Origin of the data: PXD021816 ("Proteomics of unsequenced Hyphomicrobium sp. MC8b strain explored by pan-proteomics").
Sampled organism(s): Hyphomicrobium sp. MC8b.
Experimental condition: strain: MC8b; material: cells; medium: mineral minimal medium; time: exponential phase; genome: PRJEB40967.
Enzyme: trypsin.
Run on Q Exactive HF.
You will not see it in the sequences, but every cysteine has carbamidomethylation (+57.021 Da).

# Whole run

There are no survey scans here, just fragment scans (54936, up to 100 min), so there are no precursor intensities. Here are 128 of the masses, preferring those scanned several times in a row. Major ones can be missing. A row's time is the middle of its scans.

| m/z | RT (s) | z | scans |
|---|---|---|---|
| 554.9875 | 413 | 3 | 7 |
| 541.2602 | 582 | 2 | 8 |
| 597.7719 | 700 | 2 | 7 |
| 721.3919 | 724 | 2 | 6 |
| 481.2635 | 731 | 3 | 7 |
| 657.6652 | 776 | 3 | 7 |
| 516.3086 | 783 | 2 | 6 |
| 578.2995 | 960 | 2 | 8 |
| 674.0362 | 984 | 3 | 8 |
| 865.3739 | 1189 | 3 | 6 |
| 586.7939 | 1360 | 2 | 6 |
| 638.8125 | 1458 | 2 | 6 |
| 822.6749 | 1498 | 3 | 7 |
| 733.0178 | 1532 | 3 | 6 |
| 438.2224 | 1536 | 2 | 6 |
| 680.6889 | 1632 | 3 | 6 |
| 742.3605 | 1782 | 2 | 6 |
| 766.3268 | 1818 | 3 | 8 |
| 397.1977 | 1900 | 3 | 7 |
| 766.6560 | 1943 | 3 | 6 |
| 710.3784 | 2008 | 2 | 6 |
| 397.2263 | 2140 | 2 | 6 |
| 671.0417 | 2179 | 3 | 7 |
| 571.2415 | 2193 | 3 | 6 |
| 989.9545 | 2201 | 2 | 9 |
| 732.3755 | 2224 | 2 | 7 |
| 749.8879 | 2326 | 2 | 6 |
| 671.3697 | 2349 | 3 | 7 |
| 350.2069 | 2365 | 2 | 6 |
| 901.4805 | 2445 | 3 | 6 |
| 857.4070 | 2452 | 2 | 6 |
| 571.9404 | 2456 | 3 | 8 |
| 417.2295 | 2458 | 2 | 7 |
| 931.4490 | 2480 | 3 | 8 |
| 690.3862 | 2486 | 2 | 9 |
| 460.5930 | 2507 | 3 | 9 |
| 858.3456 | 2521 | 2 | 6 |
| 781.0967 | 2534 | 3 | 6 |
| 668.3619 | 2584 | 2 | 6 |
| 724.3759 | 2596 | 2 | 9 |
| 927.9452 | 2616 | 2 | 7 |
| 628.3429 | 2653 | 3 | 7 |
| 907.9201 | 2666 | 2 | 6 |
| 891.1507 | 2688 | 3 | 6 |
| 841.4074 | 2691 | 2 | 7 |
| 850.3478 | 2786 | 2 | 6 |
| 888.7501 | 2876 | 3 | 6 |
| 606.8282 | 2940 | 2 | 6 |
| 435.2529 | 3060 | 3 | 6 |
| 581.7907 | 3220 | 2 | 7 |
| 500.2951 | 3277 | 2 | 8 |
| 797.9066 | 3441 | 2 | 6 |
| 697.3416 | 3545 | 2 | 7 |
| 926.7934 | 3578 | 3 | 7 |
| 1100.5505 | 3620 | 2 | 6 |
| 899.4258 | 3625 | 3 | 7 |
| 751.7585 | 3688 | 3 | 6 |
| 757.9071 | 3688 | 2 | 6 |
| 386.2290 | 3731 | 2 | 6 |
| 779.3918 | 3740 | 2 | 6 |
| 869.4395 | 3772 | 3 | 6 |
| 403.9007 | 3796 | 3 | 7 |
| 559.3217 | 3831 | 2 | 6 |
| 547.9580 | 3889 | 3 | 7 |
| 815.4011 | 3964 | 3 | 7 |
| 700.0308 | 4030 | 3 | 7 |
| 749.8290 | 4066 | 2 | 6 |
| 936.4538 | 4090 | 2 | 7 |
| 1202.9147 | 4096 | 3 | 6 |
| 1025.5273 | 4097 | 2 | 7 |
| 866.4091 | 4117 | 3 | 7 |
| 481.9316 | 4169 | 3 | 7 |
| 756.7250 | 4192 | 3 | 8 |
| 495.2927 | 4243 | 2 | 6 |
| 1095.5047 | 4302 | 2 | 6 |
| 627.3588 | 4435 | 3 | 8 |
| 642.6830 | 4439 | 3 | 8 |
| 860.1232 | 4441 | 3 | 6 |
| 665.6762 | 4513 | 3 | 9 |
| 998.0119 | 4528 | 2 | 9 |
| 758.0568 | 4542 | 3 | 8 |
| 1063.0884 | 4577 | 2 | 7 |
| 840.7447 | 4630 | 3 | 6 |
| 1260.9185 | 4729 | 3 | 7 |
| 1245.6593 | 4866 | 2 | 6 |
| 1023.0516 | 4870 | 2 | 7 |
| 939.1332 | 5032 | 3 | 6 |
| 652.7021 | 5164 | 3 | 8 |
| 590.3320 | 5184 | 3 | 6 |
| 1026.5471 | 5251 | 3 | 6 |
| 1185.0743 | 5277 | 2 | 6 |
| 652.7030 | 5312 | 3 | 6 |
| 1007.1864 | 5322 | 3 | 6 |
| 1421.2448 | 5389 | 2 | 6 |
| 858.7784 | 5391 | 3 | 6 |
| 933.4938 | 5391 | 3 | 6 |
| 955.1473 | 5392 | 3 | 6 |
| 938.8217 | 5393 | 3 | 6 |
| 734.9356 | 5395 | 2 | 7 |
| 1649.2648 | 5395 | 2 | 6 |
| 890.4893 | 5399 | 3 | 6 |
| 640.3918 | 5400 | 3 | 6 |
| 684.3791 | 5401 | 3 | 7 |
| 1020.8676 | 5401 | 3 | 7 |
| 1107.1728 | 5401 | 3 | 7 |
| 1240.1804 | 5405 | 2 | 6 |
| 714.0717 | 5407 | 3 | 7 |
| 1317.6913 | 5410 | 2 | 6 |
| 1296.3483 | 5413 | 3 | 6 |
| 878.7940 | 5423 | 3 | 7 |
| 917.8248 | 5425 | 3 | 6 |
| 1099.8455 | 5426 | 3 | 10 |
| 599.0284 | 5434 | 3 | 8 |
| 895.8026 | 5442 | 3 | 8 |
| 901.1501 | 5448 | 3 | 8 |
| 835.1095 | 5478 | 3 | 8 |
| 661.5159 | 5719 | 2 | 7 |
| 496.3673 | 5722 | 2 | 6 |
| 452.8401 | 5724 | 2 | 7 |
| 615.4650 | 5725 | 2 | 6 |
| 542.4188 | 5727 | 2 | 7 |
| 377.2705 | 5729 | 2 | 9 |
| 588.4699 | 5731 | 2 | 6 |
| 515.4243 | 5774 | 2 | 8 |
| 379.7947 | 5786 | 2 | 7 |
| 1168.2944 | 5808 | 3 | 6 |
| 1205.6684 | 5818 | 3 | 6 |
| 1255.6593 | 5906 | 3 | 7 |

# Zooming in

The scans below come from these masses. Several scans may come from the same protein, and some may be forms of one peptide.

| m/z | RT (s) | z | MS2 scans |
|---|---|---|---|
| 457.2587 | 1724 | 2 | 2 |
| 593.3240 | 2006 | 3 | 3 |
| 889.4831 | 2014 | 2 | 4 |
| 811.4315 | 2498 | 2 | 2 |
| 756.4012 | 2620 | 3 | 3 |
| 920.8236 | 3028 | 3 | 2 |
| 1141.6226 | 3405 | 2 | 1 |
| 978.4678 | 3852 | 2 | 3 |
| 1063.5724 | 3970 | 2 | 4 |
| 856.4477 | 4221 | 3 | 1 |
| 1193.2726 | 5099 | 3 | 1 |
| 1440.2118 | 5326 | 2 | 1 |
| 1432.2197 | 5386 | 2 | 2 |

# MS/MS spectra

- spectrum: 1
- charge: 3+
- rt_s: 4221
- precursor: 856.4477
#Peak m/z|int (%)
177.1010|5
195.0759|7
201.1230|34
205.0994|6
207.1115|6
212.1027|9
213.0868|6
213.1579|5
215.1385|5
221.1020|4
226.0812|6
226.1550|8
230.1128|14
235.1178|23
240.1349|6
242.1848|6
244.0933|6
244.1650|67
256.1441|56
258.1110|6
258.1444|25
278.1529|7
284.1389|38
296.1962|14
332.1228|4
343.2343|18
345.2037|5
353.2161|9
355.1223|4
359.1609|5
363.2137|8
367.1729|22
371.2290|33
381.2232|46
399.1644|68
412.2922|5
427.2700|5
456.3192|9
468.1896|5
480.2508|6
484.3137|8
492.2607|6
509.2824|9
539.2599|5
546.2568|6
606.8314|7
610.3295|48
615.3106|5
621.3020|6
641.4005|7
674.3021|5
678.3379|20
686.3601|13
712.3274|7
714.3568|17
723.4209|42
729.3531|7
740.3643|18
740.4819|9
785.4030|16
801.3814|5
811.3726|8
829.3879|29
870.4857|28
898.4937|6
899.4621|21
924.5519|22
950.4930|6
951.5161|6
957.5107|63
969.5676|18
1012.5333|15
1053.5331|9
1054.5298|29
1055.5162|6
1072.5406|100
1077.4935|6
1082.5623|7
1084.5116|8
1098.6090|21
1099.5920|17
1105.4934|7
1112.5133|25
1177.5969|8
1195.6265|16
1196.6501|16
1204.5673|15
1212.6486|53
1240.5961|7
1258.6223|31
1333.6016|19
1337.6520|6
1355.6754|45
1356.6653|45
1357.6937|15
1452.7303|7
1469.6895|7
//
Top hit: unknown

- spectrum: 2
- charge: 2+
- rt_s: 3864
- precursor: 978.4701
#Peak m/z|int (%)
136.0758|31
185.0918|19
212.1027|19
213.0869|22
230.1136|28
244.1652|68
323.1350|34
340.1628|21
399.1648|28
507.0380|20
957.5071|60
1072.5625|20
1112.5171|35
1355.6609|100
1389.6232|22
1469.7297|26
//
Top hit: QTQENPWDAFLTQH(+15.99)PK, 35%
Fragment ions: 1355.6609 y(11), 244.1652 y(2), 957.5071 y(8), 230.1136 b(2), 399.1648 internal PWD, 1469.7297 y(12), 213.0869 b(2)-NH3, 340.1628 b(3)-H2O, 1072.5625 y(9), 212.1027 b(2)-H2O

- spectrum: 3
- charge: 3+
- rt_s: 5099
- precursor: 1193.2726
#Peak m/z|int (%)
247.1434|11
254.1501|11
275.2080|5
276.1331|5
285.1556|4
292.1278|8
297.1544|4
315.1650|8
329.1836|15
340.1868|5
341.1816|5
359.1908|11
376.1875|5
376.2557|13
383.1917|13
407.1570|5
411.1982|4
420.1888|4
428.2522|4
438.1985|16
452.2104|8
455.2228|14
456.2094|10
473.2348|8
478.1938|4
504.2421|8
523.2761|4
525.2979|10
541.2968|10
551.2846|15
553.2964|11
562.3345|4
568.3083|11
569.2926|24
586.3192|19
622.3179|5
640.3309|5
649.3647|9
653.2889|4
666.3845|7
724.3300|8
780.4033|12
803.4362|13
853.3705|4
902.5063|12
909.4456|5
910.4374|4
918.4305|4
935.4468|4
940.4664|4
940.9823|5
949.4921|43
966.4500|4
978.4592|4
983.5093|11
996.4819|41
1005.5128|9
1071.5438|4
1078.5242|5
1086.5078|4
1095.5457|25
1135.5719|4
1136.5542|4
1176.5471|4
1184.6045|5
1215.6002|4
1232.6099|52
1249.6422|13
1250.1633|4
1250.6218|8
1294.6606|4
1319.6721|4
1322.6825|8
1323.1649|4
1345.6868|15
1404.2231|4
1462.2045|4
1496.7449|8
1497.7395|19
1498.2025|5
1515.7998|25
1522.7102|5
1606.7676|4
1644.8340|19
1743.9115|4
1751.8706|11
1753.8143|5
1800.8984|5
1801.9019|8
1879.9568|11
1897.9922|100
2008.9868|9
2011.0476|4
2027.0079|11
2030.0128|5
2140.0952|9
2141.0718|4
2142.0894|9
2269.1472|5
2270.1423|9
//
Top hit: GTVTNIADYGAFVELEPGVEGLIHVSEMSWTKK, 99%
Fragment ions: 1897.9922 y(17), 1232.6099 y(10), 949.4921 y(17) 2+, 996.4819 y(8), 1095.5457 y(9), 1515.7998 y(13), 569.2926 b(6)-NH3, 586.3192 b(6), 1644.8340 y(14), 1345.6868 y(11), 329.1836 internal TNI, 455.2228 y(7) 2+, 383.1917 internal EPGV, 1249.6422 y(22)-NH3 2+, 376.2557 y(3), 780.4033 y(6), 568.3083 b(6)-H2O, 254.1501 internal PGV, 553.2964 internal PGVEGL, 359.1908 b(4), 1751.8706 y(32)-H2O 2+, 247.1434 internal FV, 1879.9568 y(17)-H2O, 2027.0079 y(18), 456.2094 b(5)-NH3, 649.3647 y(5), 2270.1423 y(20) iso1, 1005.5128 y(18)-NH3 2+, 2140.0952 y(19), 2008.9868 y(18)-H2O, 315.1650 internal VTN, 1496.7449 y(27) 2+, 292.1278 internal YGA, 473.2348 b(5), 1801.9019 y(16) iso1, 407.1570 internal ADYG, 2269.1472 y(20), 276.1331 internal GAF, 640.3309 b(7)-NH3, 1078.5242 y(9)-NH3, 1184.6045 y(21) 2+, 1800.8984 y(16), 376.1875 internal FVE, 275.2080 y(2), 909.4456 y(7), 340.1868 internal LEP, 341.1816 b(4)-H2O, 940.9823 y(17)-NH3 2+, 562.3345 y(4), 978.4592 y(8)-H2O, 918.4305 b(9)-NH3, 428.2522 internal VTNI, 297.1544 internal VTN-H2O, 1743.9115 y(15), 935.4468 b(9), 1215.6002 y(10)-NH3

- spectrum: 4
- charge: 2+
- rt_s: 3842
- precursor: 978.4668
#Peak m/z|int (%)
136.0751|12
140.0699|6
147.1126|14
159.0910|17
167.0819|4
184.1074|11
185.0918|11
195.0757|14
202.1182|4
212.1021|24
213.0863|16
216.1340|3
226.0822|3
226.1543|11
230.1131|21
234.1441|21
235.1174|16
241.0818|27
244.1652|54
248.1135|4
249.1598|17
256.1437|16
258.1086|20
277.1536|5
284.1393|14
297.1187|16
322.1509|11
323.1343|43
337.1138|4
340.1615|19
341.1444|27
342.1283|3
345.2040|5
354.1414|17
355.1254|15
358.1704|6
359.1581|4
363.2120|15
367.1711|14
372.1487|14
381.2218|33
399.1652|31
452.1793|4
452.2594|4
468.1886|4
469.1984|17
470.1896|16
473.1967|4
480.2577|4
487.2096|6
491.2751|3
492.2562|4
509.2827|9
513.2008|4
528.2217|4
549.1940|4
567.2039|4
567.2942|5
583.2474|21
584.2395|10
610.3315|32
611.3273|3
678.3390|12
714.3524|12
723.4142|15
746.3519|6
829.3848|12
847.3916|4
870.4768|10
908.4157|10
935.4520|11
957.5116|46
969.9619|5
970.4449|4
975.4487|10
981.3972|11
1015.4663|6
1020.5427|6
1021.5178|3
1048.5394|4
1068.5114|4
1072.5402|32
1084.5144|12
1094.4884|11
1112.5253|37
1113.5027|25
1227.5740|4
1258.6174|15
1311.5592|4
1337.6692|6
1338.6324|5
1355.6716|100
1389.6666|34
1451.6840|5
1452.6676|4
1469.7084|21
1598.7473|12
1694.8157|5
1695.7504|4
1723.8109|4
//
Top hit: unassigned

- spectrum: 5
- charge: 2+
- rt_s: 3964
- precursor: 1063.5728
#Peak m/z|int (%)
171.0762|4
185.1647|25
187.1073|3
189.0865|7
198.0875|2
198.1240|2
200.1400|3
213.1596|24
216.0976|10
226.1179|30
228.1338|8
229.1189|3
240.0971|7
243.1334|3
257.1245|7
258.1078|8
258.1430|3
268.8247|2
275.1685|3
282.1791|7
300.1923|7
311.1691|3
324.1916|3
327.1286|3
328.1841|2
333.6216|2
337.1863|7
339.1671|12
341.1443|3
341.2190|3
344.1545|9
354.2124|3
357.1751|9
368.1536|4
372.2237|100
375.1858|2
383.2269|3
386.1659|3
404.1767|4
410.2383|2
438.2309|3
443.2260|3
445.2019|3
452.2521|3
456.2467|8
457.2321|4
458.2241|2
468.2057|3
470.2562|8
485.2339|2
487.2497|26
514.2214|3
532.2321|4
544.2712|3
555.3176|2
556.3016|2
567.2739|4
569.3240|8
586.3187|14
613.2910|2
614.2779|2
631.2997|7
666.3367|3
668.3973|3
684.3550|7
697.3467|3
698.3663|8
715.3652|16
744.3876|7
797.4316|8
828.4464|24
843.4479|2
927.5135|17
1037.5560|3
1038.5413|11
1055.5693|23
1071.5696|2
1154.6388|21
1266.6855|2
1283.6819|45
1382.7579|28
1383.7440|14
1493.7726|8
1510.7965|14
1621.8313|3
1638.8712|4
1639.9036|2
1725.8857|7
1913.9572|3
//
Top hit: IVSTSQQVEVQVLEVDPQK, 99%
Fragment ions: 372.2237 y(3), 1283.6819 y(11), 226.1179 internal PQ, 1382.7579 y(12), 487.2497 y(4), 185.1647 a(2), 828.4464 y(7), 213.1596 b(2), 1055.5693 y(9), 1154.6388 y(10), 927.5135 y(8), 715.3652 y(6), 1510.7965 y(13), 586.3187 y(5), 339.1671 internal QVE-H2O, 1038.5413 y(9)-NH3, 216.0976 internal SQ, 344.1545 internal SQQ, 357.1751 internal QVE, 1493.7726 y(13)-NH3, 470.2562 b(5)-H2O, 228.1338 internal QV, 456.2467 internal QVEV, 257.1245 internal QQ, 189.0865 internal ST, 1725.8857 y(15), 282.1791 b(3)-H2O, 744.3876 b(7), 300.1923 b(3), 171.0762 internal ST-H2O, 1638.8712 y(14), 457.2321 internal LEVD, 404.1767 internal STSQ, 1037.5560 y(9)-H2O, 1913.9572 y(17), 354.2124 y(3)-H2O, 697.3467 y(6)-H2O, 445.2019 internal TSQQ, 1621.8313 y(14)-NH3, 275.1685 y(2), 443.2260 internal SQQV, 383.2269 b(4)-H2O, 243.1334 internal LE, 341.2190 internal QVL, 258.1430 y(2)-NH3, 229.1189 internal VE, 341.1443 internal DPQ, 187.1073 internal VS, 200.1400 internal QV-CO, 198.0875 internal SQ-H2O, 843.4479 b(8), 1639.9036 b(15), 1071.5696 b(10), 485.2339 internal QQVE, 198.1240 internal PQ-CO, 375.1858 internal VSTS, 328.1841 internal VEV

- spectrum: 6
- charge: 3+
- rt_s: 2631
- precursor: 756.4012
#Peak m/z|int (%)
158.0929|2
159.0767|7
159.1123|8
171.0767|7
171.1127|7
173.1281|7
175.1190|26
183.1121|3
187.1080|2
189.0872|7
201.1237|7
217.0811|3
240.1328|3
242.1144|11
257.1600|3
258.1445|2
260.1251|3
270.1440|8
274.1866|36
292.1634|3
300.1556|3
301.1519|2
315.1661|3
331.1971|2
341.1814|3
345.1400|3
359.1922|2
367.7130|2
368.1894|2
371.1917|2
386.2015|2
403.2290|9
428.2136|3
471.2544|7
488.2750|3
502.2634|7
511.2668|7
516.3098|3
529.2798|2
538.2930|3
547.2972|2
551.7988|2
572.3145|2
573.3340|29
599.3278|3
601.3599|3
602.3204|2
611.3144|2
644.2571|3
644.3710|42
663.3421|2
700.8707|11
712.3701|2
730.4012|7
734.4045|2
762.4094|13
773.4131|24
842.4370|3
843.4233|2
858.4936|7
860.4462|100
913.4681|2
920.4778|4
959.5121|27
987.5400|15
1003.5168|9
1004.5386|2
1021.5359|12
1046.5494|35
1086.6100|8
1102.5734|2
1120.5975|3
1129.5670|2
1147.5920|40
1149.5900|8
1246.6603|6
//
Top hit: not identified

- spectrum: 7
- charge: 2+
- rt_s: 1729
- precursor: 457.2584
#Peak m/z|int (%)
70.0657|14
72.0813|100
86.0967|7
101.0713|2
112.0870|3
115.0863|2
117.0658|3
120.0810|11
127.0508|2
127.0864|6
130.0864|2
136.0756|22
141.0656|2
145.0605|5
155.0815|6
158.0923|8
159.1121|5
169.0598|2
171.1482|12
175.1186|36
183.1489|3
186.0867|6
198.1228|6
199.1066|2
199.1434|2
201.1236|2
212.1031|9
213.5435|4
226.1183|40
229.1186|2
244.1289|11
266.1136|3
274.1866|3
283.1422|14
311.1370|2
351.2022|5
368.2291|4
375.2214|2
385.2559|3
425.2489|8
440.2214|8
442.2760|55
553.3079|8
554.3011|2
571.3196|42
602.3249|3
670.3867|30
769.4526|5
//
Top hit: GSVVEGPIR, 99%
Fragment ions: 72.0813 imm. V, 442.2760 y(4), 571.3196 y(5), 226.1183 b(3)-H2O, 175.1186 y(1), 670.3867 y(6), 70.0657 imm. P, 171.1482 internal VV-CO, 244.1289 b(3), 425.2489 y(4)-NH3, 158.0923 y(1)-NH3, 553.3079 y(5)-H2O, 86.0967 imm. L/I, 127.0864 internal GP-CO, 155.0815 internal GP, 145.0605 b(2), 769.4526 y(7), 368.2291 y(3)-NH3, 385.2559 y(3), 117.0658 a(2), 112.0870 imm. R-NH3, 201.1236 internal VE-CO, 229.1186 internal VE, 199.1434 internal VV, 127.0508 b(2)-H2O

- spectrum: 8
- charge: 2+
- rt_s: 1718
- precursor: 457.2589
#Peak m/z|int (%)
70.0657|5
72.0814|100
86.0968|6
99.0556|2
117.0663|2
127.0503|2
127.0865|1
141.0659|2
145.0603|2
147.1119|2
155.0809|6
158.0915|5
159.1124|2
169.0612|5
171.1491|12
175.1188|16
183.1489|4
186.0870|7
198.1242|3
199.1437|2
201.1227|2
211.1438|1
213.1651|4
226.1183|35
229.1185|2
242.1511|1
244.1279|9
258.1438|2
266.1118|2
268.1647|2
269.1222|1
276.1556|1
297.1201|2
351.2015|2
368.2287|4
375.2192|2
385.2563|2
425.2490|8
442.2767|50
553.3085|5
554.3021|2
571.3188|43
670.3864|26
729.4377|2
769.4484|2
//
Same precursor as scan 7 and at about the same time. Recurring here: that scan's b(2), b(3), y(1), y(3), y(4), y(5), y(6) and y(7).
Top hit: GSVVEGPIR, 99%
Fragment ions: 72.0814 imm. V, 442.2767 y(4), 571.3188 y(5), 226.1183 b(3)-H2O, 670.3864 y(6), 175.1188 y(1), 171.1491 internal VV-CO, 244.1279 b(3), 425.2490 y(4)-NH3, 86.0968 imm. L/I, 155.0809 internal GP, 70.0657 imm. P, 553.3085 y(5)-H2O, 158.0915 y(1)-NH3, 368.2287 y(3)-NH3, 183.1489 internal PI-CO, 127.0503 b(2)-H2O, 145.0603 b(2), 201.1227 internal VE-CO, 199.1437 internal VV, 385.2563 y(3), 229.1185 internal VE, 117.0663 a(2), 268.1647 internal GPI, 769.4484 y(7), 211.1438 internal PI, 127.0865 internal GP-CO

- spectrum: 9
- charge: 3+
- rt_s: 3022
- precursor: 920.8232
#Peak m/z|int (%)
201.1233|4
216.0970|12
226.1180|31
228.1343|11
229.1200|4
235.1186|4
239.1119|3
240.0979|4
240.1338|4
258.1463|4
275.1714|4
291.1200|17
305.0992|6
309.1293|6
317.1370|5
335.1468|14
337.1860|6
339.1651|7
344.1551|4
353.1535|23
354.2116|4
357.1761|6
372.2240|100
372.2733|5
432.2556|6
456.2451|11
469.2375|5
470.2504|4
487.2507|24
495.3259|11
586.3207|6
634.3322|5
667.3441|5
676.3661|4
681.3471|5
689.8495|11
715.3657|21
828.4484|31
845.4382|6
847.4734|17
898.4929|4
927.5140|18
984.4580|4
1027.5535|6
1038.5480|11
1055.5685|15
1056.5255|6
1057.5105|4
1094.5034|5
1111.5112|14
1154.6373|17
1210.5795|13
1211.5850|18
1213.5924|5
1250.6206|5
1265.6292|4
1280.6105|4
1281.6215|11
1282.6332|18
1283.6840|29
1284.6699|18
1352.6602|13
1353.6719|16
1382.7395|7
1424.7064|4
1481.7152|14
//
Relative to scan 5, the neutral mass is about 634.32 Da heavier. Recurring here: that scan's y(5), y(6), y(7), y(8), y(9), y(10), y(11) and y(12). Shifted by that mass: scan 5's b(2) to 847.4734 (b(8) here).
Top hit: NTHPGKIVSTSQQVEVQVLEVDPQK, 99%
Fragment ions: 372.2240 y(3), 226.1180 internal PQ, 828.4484 y(7), 1283.6840 y(11), 487.2507 y(4), 353.1535 b(3), 715.3657 y(6), 927.5140 y(8), 1154.6373 y(10), 847.4734 b(8), 1055.5685 y(9), 335.1468 b(3)-H2O, 216.0970 b(2), 228.1343 internal QV, 1038.5480 y(9)-NH3, 456.2451 internal QVEV, 689.8495 b(13) 2+, 495.3259 internal PGKIV, 1382.7395 y(12), 339.1651 internal QVE-H2O, 357.1761 internal QVE, 586.3207 y(5), 469.2375 y(4)-H2O, 681.3471 b(13)-NH3 2+, 201.1233 internal VE-CO, 354.2116 y(3)-H2O, 235.1186 internal HP, 258.1463 y(2)-NH3, 275.1714 y(2), 344.1551 internal SQQ, 229.1200 internal VE, 239.1119 internal TH

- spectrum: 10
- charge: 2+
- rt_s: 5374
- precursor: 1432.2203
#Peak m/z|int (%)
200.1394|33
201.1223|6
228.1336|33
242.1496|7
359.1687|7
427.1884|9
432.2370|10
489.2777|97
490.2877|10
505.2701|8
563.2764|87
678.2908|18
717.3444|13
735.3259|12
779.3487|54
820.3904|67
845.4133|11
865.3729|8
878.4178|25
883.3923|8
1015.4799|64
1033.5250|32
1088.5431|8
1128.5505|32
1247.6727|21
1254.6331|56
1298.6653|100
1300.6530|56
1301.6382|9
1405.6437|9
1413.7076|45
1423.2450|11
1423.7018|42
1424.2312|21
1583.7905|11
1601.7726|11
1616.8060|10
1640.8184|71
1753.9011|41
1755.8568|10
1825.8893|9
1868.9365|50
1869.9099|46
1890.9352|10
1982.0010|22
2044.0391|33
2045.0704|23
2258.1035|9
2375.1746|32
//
Top hit: NITDYGAFIDLGGIDGLLHVTDMAWR, 90%
Fragment ions: 1298.6653 y(11), 563.2764 y(4), 1640.8184 y(15), 1015.4799 y(8), 779.3487 y(6), 1868.9365 y(17), 1413.7076 y(12), 1423.7018 precursor-NH3 2+, 1753.9011 y(16), 228.1336 b(2), 200.1394 a(2), 1128.5505 y(9), 878.4178 y(7), 1982.0010 y(18), 678.2908 y(5), 735.3259 b(7), 1583.7905 y(14), 432.2370 y(3), 427.1884 b(4)-NH3, 865.3729 b(8)-NH3, 201.1223 internal VT

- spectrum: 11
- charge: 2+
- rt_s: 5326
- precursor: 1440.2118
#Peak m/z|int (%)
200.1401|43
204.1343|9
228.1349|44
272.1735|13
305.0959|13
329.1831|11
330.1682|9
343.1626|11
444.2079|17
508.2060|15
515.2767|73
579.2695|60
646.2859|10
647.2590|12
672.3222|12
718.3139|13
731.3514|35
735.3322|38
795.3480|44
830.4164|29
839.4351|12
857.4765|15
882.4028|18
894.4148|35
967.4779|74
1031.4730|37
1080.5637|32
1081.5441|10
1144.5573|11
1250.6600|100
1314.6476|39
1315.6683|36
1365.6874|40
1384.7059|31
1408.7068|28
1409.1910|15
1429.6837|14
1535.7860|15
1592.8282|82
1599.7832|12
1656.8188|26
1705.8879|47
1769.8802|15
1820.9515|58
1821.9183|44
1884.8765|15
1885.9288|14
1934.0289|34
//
Relative to scan 10, the neutral mass is about 15.98 Da heavier. Shared peaks include that scan's b(2) and b(7). Shifted by that mass: that scan's y(4) to 579.2695, y(6) to 795.3480, y(7) to 894.4148, y(8) to 1031.4730, y(9) to 1144.5573.
Top hit: NITDYGAFIDLGGIDGLLHVTDM(+15.99)AWR, 98%
Fragment ions: 1250.6600 y(11)-CH4SO, 1592.8282 y(15)-CH4SO, 967.4779 y(8)-CH4SO, 515.2767 y(4)-CH4SO, 579.2695 y(4), 228.1349 b(2), 795.3480 y(6), 200.1401 a(2), 1365.6874 y(12)-CH4SO, 1314.6476 y(11), 735.3322 b(7), 1031.4730 y(8), 894.4148 y(7), 731.3514 y(6)-CH4SO, 1080.5637 y(9)-CH4SO, 830.4164 y(7)-CH4SO, 1656.8188 y(15), 882.4028 b(8), 444.2079 b(4), 1769.8802 y(16), 1429.6837 y(12), 718.3139 b(7)-NH3, 1599.7832 y(14), 647.2590 b(6)-NH3, 343.1626 internal DLGG, 1144.5573 y(9), 329.1831 b(3), 646.2859 b(6)-H2O, 330.1682 internal ITD

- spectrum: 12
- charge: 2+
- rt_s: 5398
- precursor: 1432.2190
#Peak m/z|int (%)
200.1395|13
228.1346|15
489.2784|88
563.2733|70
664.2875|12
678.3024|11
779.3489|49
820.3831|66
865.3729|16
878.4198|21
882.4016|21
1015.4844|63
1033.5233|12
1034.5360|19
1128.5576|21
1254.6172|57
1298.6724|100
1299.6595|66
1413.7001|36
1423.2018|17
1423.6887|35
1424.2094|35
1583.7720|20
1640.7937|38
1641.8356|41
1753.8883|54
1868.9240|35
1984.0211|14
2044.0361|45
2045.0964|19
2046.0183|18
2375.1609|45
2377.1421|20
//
Same precursor as scan 10 and at about the same time. Recurring here: that scan's y(8), y(9), y(11), y(12), y(14), y(15), y(16) and y(17).
Top hit: NITDYGAFIDLGGIDGLLHVTDMAWR, 90%
Fragment ions: 1298.6724 y(11), 563.2733 y(4), 1015.4844 y(8), 1753.8883 y(16), 779.3489 y(6), 1640.7937 y(15), 1413.7001 y(12), 1423.6887 precursor-NH3 2+, 1868.9240 y(17), 1128.5576 y(9), 878.4198 y(7), 882.4016 b(8), 1583.7720 y(14), 1034.5360 b(20)-NH3 2+, 1423.2018 precursor-H2O 2+, 865.3729 b(8)-NH3, 228.1346 b(2), 200.1395 a(2), 664.2875 b(6), 678.3024 y(5)

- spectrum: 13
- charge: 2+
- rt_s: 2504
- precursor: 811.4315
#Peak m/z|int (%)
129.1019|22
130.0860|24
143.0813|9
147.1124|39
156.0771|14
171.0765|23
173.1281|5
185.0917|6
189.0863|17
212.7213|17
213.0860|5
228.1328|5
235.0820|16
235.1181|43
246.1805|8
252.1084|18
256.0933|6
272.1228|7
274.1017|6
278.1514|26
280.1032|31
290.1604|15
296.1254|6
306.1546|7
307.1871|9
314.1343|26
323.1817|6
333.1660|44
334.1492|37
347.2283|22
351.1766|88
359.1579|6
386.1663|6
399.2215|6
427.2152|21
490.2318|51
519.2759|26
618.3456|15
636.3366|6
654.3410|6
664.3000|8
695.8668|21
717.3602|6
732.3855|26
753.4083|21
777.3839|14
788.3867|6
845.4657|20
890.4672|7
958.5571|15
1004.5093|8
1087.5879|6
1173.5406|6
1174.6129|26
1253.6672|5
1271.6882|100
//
Top hit: VNHPSEILNVGDTVK, 99%
Fragment ions: 1271.6882 y(12), 351.1766 b(3), 333.1660 b(3)-H2O, 235.1181 internal HP, 147.1124 y(1), 334.1492 b(3)-NH3, 314.1343 internal PSE, 732.3855 y(7), 1174.6129 y(11), 519.2759 y(5), 130.0860 y(1)-NH3, 347.2283 y(3), 129.1019 y(1)-H2O, 427.2152 internal PSEI, 695.8668 y(13)-H2O 2+, 845.4657 y(8), 252.1084 internal NH, 958.5571 y(9), 618.3456 y(6), 777.3839 b(7), 1004.5093 b(9), 664.3000 b(6), 246.1805 y(2), 890.4672 b(8), 272.1228 internal VGD, 636.3366 y(12) 2+, 1087.5879 y(10), 296.1254 internal PSE-H2O, 654.3410 internal PSEILN, 274.1017 internal GDT, 323.1817 a(3), 185.0917 internal PS, 256.0933 internal GDT-H2O, 386.1663 internal NVGD, 1253.6672 y(12)-H2O, 228.1328 internal LN

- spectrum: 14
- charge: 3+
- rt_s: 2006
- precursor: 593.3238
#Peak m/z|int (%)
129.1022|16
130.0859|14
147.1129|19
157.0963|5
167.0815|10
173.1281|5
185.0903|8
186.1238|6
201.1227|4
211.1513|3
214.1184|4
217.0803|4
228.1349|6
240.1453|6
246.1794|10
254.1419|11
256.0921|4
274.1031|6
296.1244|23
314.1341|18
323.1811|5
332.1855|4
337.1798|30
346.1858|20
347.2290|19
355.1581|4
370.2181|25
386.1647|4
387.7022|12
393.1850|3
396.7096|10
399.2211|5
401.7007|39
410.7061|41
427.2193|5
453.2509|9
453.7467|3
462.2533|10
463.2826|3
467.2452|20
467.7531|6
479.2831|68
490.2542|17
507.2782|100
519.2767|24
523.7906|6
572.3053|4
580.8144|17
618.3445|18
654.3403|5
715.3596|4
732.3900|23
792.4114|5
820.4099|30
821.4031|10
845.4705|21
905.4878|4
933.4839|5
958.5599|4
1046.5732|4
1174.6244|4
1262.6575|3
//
Against scan 13, this peptide measures about 156.10 Da heavier. The peaks in common include scan 13's y(2), y(3), y(5), y(6), y(7), y(8), y(9) and y(11). Moved by the same mass: scan 13's b(3) to 507.2782 (b(4) here), b(6) to 820.4099 (b(7) here), b(7) to 933.4839 (b(8) here), b(8) to 1046.5732 (b(9) here).
Top hit: RVNHPSEILNVGDTVK, 99%
Fragment ions: 507.2782 b(4), 479.2831 a(4), 410.7061 b(7) 2+, 401.7007 b(7)-H2O 2+, 820.4099 b(7), 337.1798 b(6)-H2O 2+, 370.2181 b(3), 519.2767 y(5), 732.3900 y(7), 296.1244 internal PSE-H2O, 845.4705 y(8), 346.1858 b(6) 2+, 467.2452 b(8) 2+, 347.2290 y(3), 147.1129 y(1), 314.1341 internal PSE, 618.3445 y(6), 490.2542 b(4)-NH3, 580.8144 b(10) 2+, 129.1022 y(1)-H2O, 130.0859 y(1)-NH3, 254.1419 b(4) 2+, 462.2533 y(4), 167.0815 internal PS-H2O, 246.1794 y(2), 185.0903 internal PS, 186.1238 internal VN-CO, 523.7906 b(9) 2+, 274.1031 internal GDT, 228.1349 internal LN, 427.2193 internal PSEI, 792.4114 a(7), 157.0963 internal VG, 173.1281 internal TV-CO, 933.4839 b(8), 654.3403 internal PSEILN, 1046.5732 b(9), 958.5599 y(9), 214.1184 internal VN, 1174.6244 y(11), 217.0803 internal SE, 572.3053 b(10)-NH3 2+, 715.3596 y(7)-NH3, 256.0921 internal GDT-H2O, 386.1647 internal NVGD, 201.1227 internal TV, 905.4878 a(8)

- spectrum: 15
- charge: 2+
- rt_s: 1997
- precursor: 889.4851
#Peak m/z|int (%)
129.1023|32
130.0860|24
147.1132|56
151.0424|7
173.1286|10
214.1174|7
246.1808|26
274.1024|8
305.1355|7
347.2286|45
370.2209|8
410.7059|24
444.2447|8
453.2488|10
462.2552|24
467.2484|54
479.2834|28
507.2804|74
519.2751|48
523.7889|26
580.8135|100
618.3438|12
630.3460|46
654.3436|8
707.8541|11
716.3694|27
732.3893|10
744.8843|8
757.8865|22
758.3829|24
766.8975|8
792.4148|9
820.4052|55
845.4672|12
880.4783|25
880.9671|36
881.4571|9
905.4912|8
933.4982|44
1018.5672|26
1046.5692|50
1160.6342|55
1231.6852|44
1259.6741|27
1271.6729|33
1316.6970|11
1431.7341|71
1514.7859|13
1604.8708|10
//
Same neutral mass as scan 14, in a different charge state and at about the same time. Recurring here: scan 14's y(1), y(2), y(3), y(4), y(5), y(6), y(7) and y(8).
Top hit: RVNHPSEILNVGDTVK, 99%
Fragment ions: 580.8135 b(10) 2+, 507.2804 b(4), 1431.7341 b(13), 147.1132 y(1), 1160.6342 b(10), 820.4052 b(7), 467.2484 b(8) 2+, 1046.5692 b(9), 519.2751 y(5), 630.3460 b(11) 2+, 347.2286 y(3), 1231.6852 a(11), 933.4982 b(8), 880.9671 precursor-NH3 2+, 1271.6729 y(12), 129.1023 y(1)-H2O, 479.2834 a(4), 716.3694 b(13) 2+, 1259.6741 b(11), 523.7889 b(9) 2+, 246.1808 y(2), 880.4783 precursor-H2O 2+, 130.0860 y(1)-NH3, 462.2552 y(4), 758.3829 b(14)-NH3 2+, 757.8865 b(14)-H2O 2+, 1514.7859 b(14)-H2O, 618.3438 y(6), 845.4672 y(8), 707.8541 b(13)-NH3 2+, 1316.6970 b(12), 732.3893 y(7), 792.4148 a(7), 370.2209 b(3), 654.3436 internal PSEILN, 766.8975 b(14) 2+, 444.2447 y(4)-H2O, 905.4912 a(8), 274.1024 internal GDT, 214.1174 internal VN

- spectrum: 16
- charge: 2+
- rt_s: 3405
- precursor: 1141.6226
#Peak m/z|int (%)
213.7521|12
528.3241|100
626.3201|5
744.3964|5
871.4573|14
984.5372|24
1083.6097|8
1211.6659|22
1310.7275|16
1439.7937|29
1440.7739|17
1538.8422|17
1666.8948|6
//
Compared with scan 5, this peptide measures about 156.10 Da heavier. Shared peaks include scan 5's b(7). Shifted by that mass: scan 5's y(3) to 528.3241 (y(4) here), y(6) to 871.4573 (y(7) here), y(7) to 984.5372 (y(8) here), y(8) to 1083.6097 (y(9) here), y(9) to 1211.6659 (y(10) here).
Top hit: IVSTSQQVEVQVLEVDPQKR, 90%
Fragment ions: 528.3241 y(4), 1439.7937 y(12), 984.5372 y(8), 1211.6659 y(10), 1538.8422 y(13), 1310.7275 y(11), 871.4573 y(7), 1083.6097 y(9), 1666.8948 y(14), 626.3201 y(5)-NH3, 744.3964 b(7)

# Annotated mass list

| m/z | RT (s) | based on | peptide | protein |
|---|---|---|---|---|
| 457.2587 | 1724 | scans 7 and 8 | GSVVEGPIR | 30S ribosomal protein S1 (A0A1I7MV01) |
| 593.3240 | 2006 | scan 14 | RVNHPSEILNVGDTVK | 30S ribosomal protein S1 (A0A1I7MV01) |
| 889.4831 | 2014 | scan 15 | RVNHPSEILNVGDTVK | 30S ribosomal protein S1 (A0A1I7MV01) |
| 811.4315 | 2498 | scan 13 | VNHPSEILNVGDTVK | 30S ribosomal protein S1 (A0A1I7MV01) |
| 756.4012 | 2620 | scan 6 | unassigned | - |
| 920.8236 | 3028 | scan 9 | NTHPGKIVSTSQQVEVQVLEVDPQK | 30S ribosomal protein S1 (A0A1I7MV01) |
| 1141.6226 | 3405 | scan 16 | IVSTSQQVEVQVLEVDPQKR | 30S ribosomal protein S1 (A0A1I7MV01) |
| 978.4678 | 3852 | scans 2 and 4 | QTQENPWDAFLTQH(+15.99)PK (only a guess) | 30S ribosomal protein S1 (A0A1I7MV01), if the peptide is right |
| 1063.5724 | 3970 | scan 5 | IVSTSQQVEVQVLEVDPQK | 30S ribosomal protein S1 (A0A1I7MV01) |
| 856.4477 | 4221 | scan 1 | unassigned | - |
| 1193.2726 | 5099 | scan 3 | GTVTNIADYGAFVELEPGVEGLIHVSEMSWTKK | 30S ribosomal protein S1 (A0A1I7MV01) |
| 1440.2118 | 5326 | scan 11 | NITDYGAFIDLGGIDGLLHVTDM(+15.99)AWR | 30S ribosomal protein S1 (A0A1I7MV01) |
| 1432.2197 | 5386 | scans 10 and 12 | NITDYGAFIDLGGIDGLLHVTDMAWR | 30S ribosomal protein S1 (A0A1I7MV01) |

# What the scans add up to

- Scans 3, 5, 7, 8, 9, 10, 11, 12, 13, 14, 15 and 16: 8 peptides of 30S ribosomal protein S1 (SAMN04488557_0384, A0A1I7MV01, Hyphomicrobium facile). These scans cover residues 213-254, 294-352 and 376-384 of its 573 residues. Scan 2 may belong here too.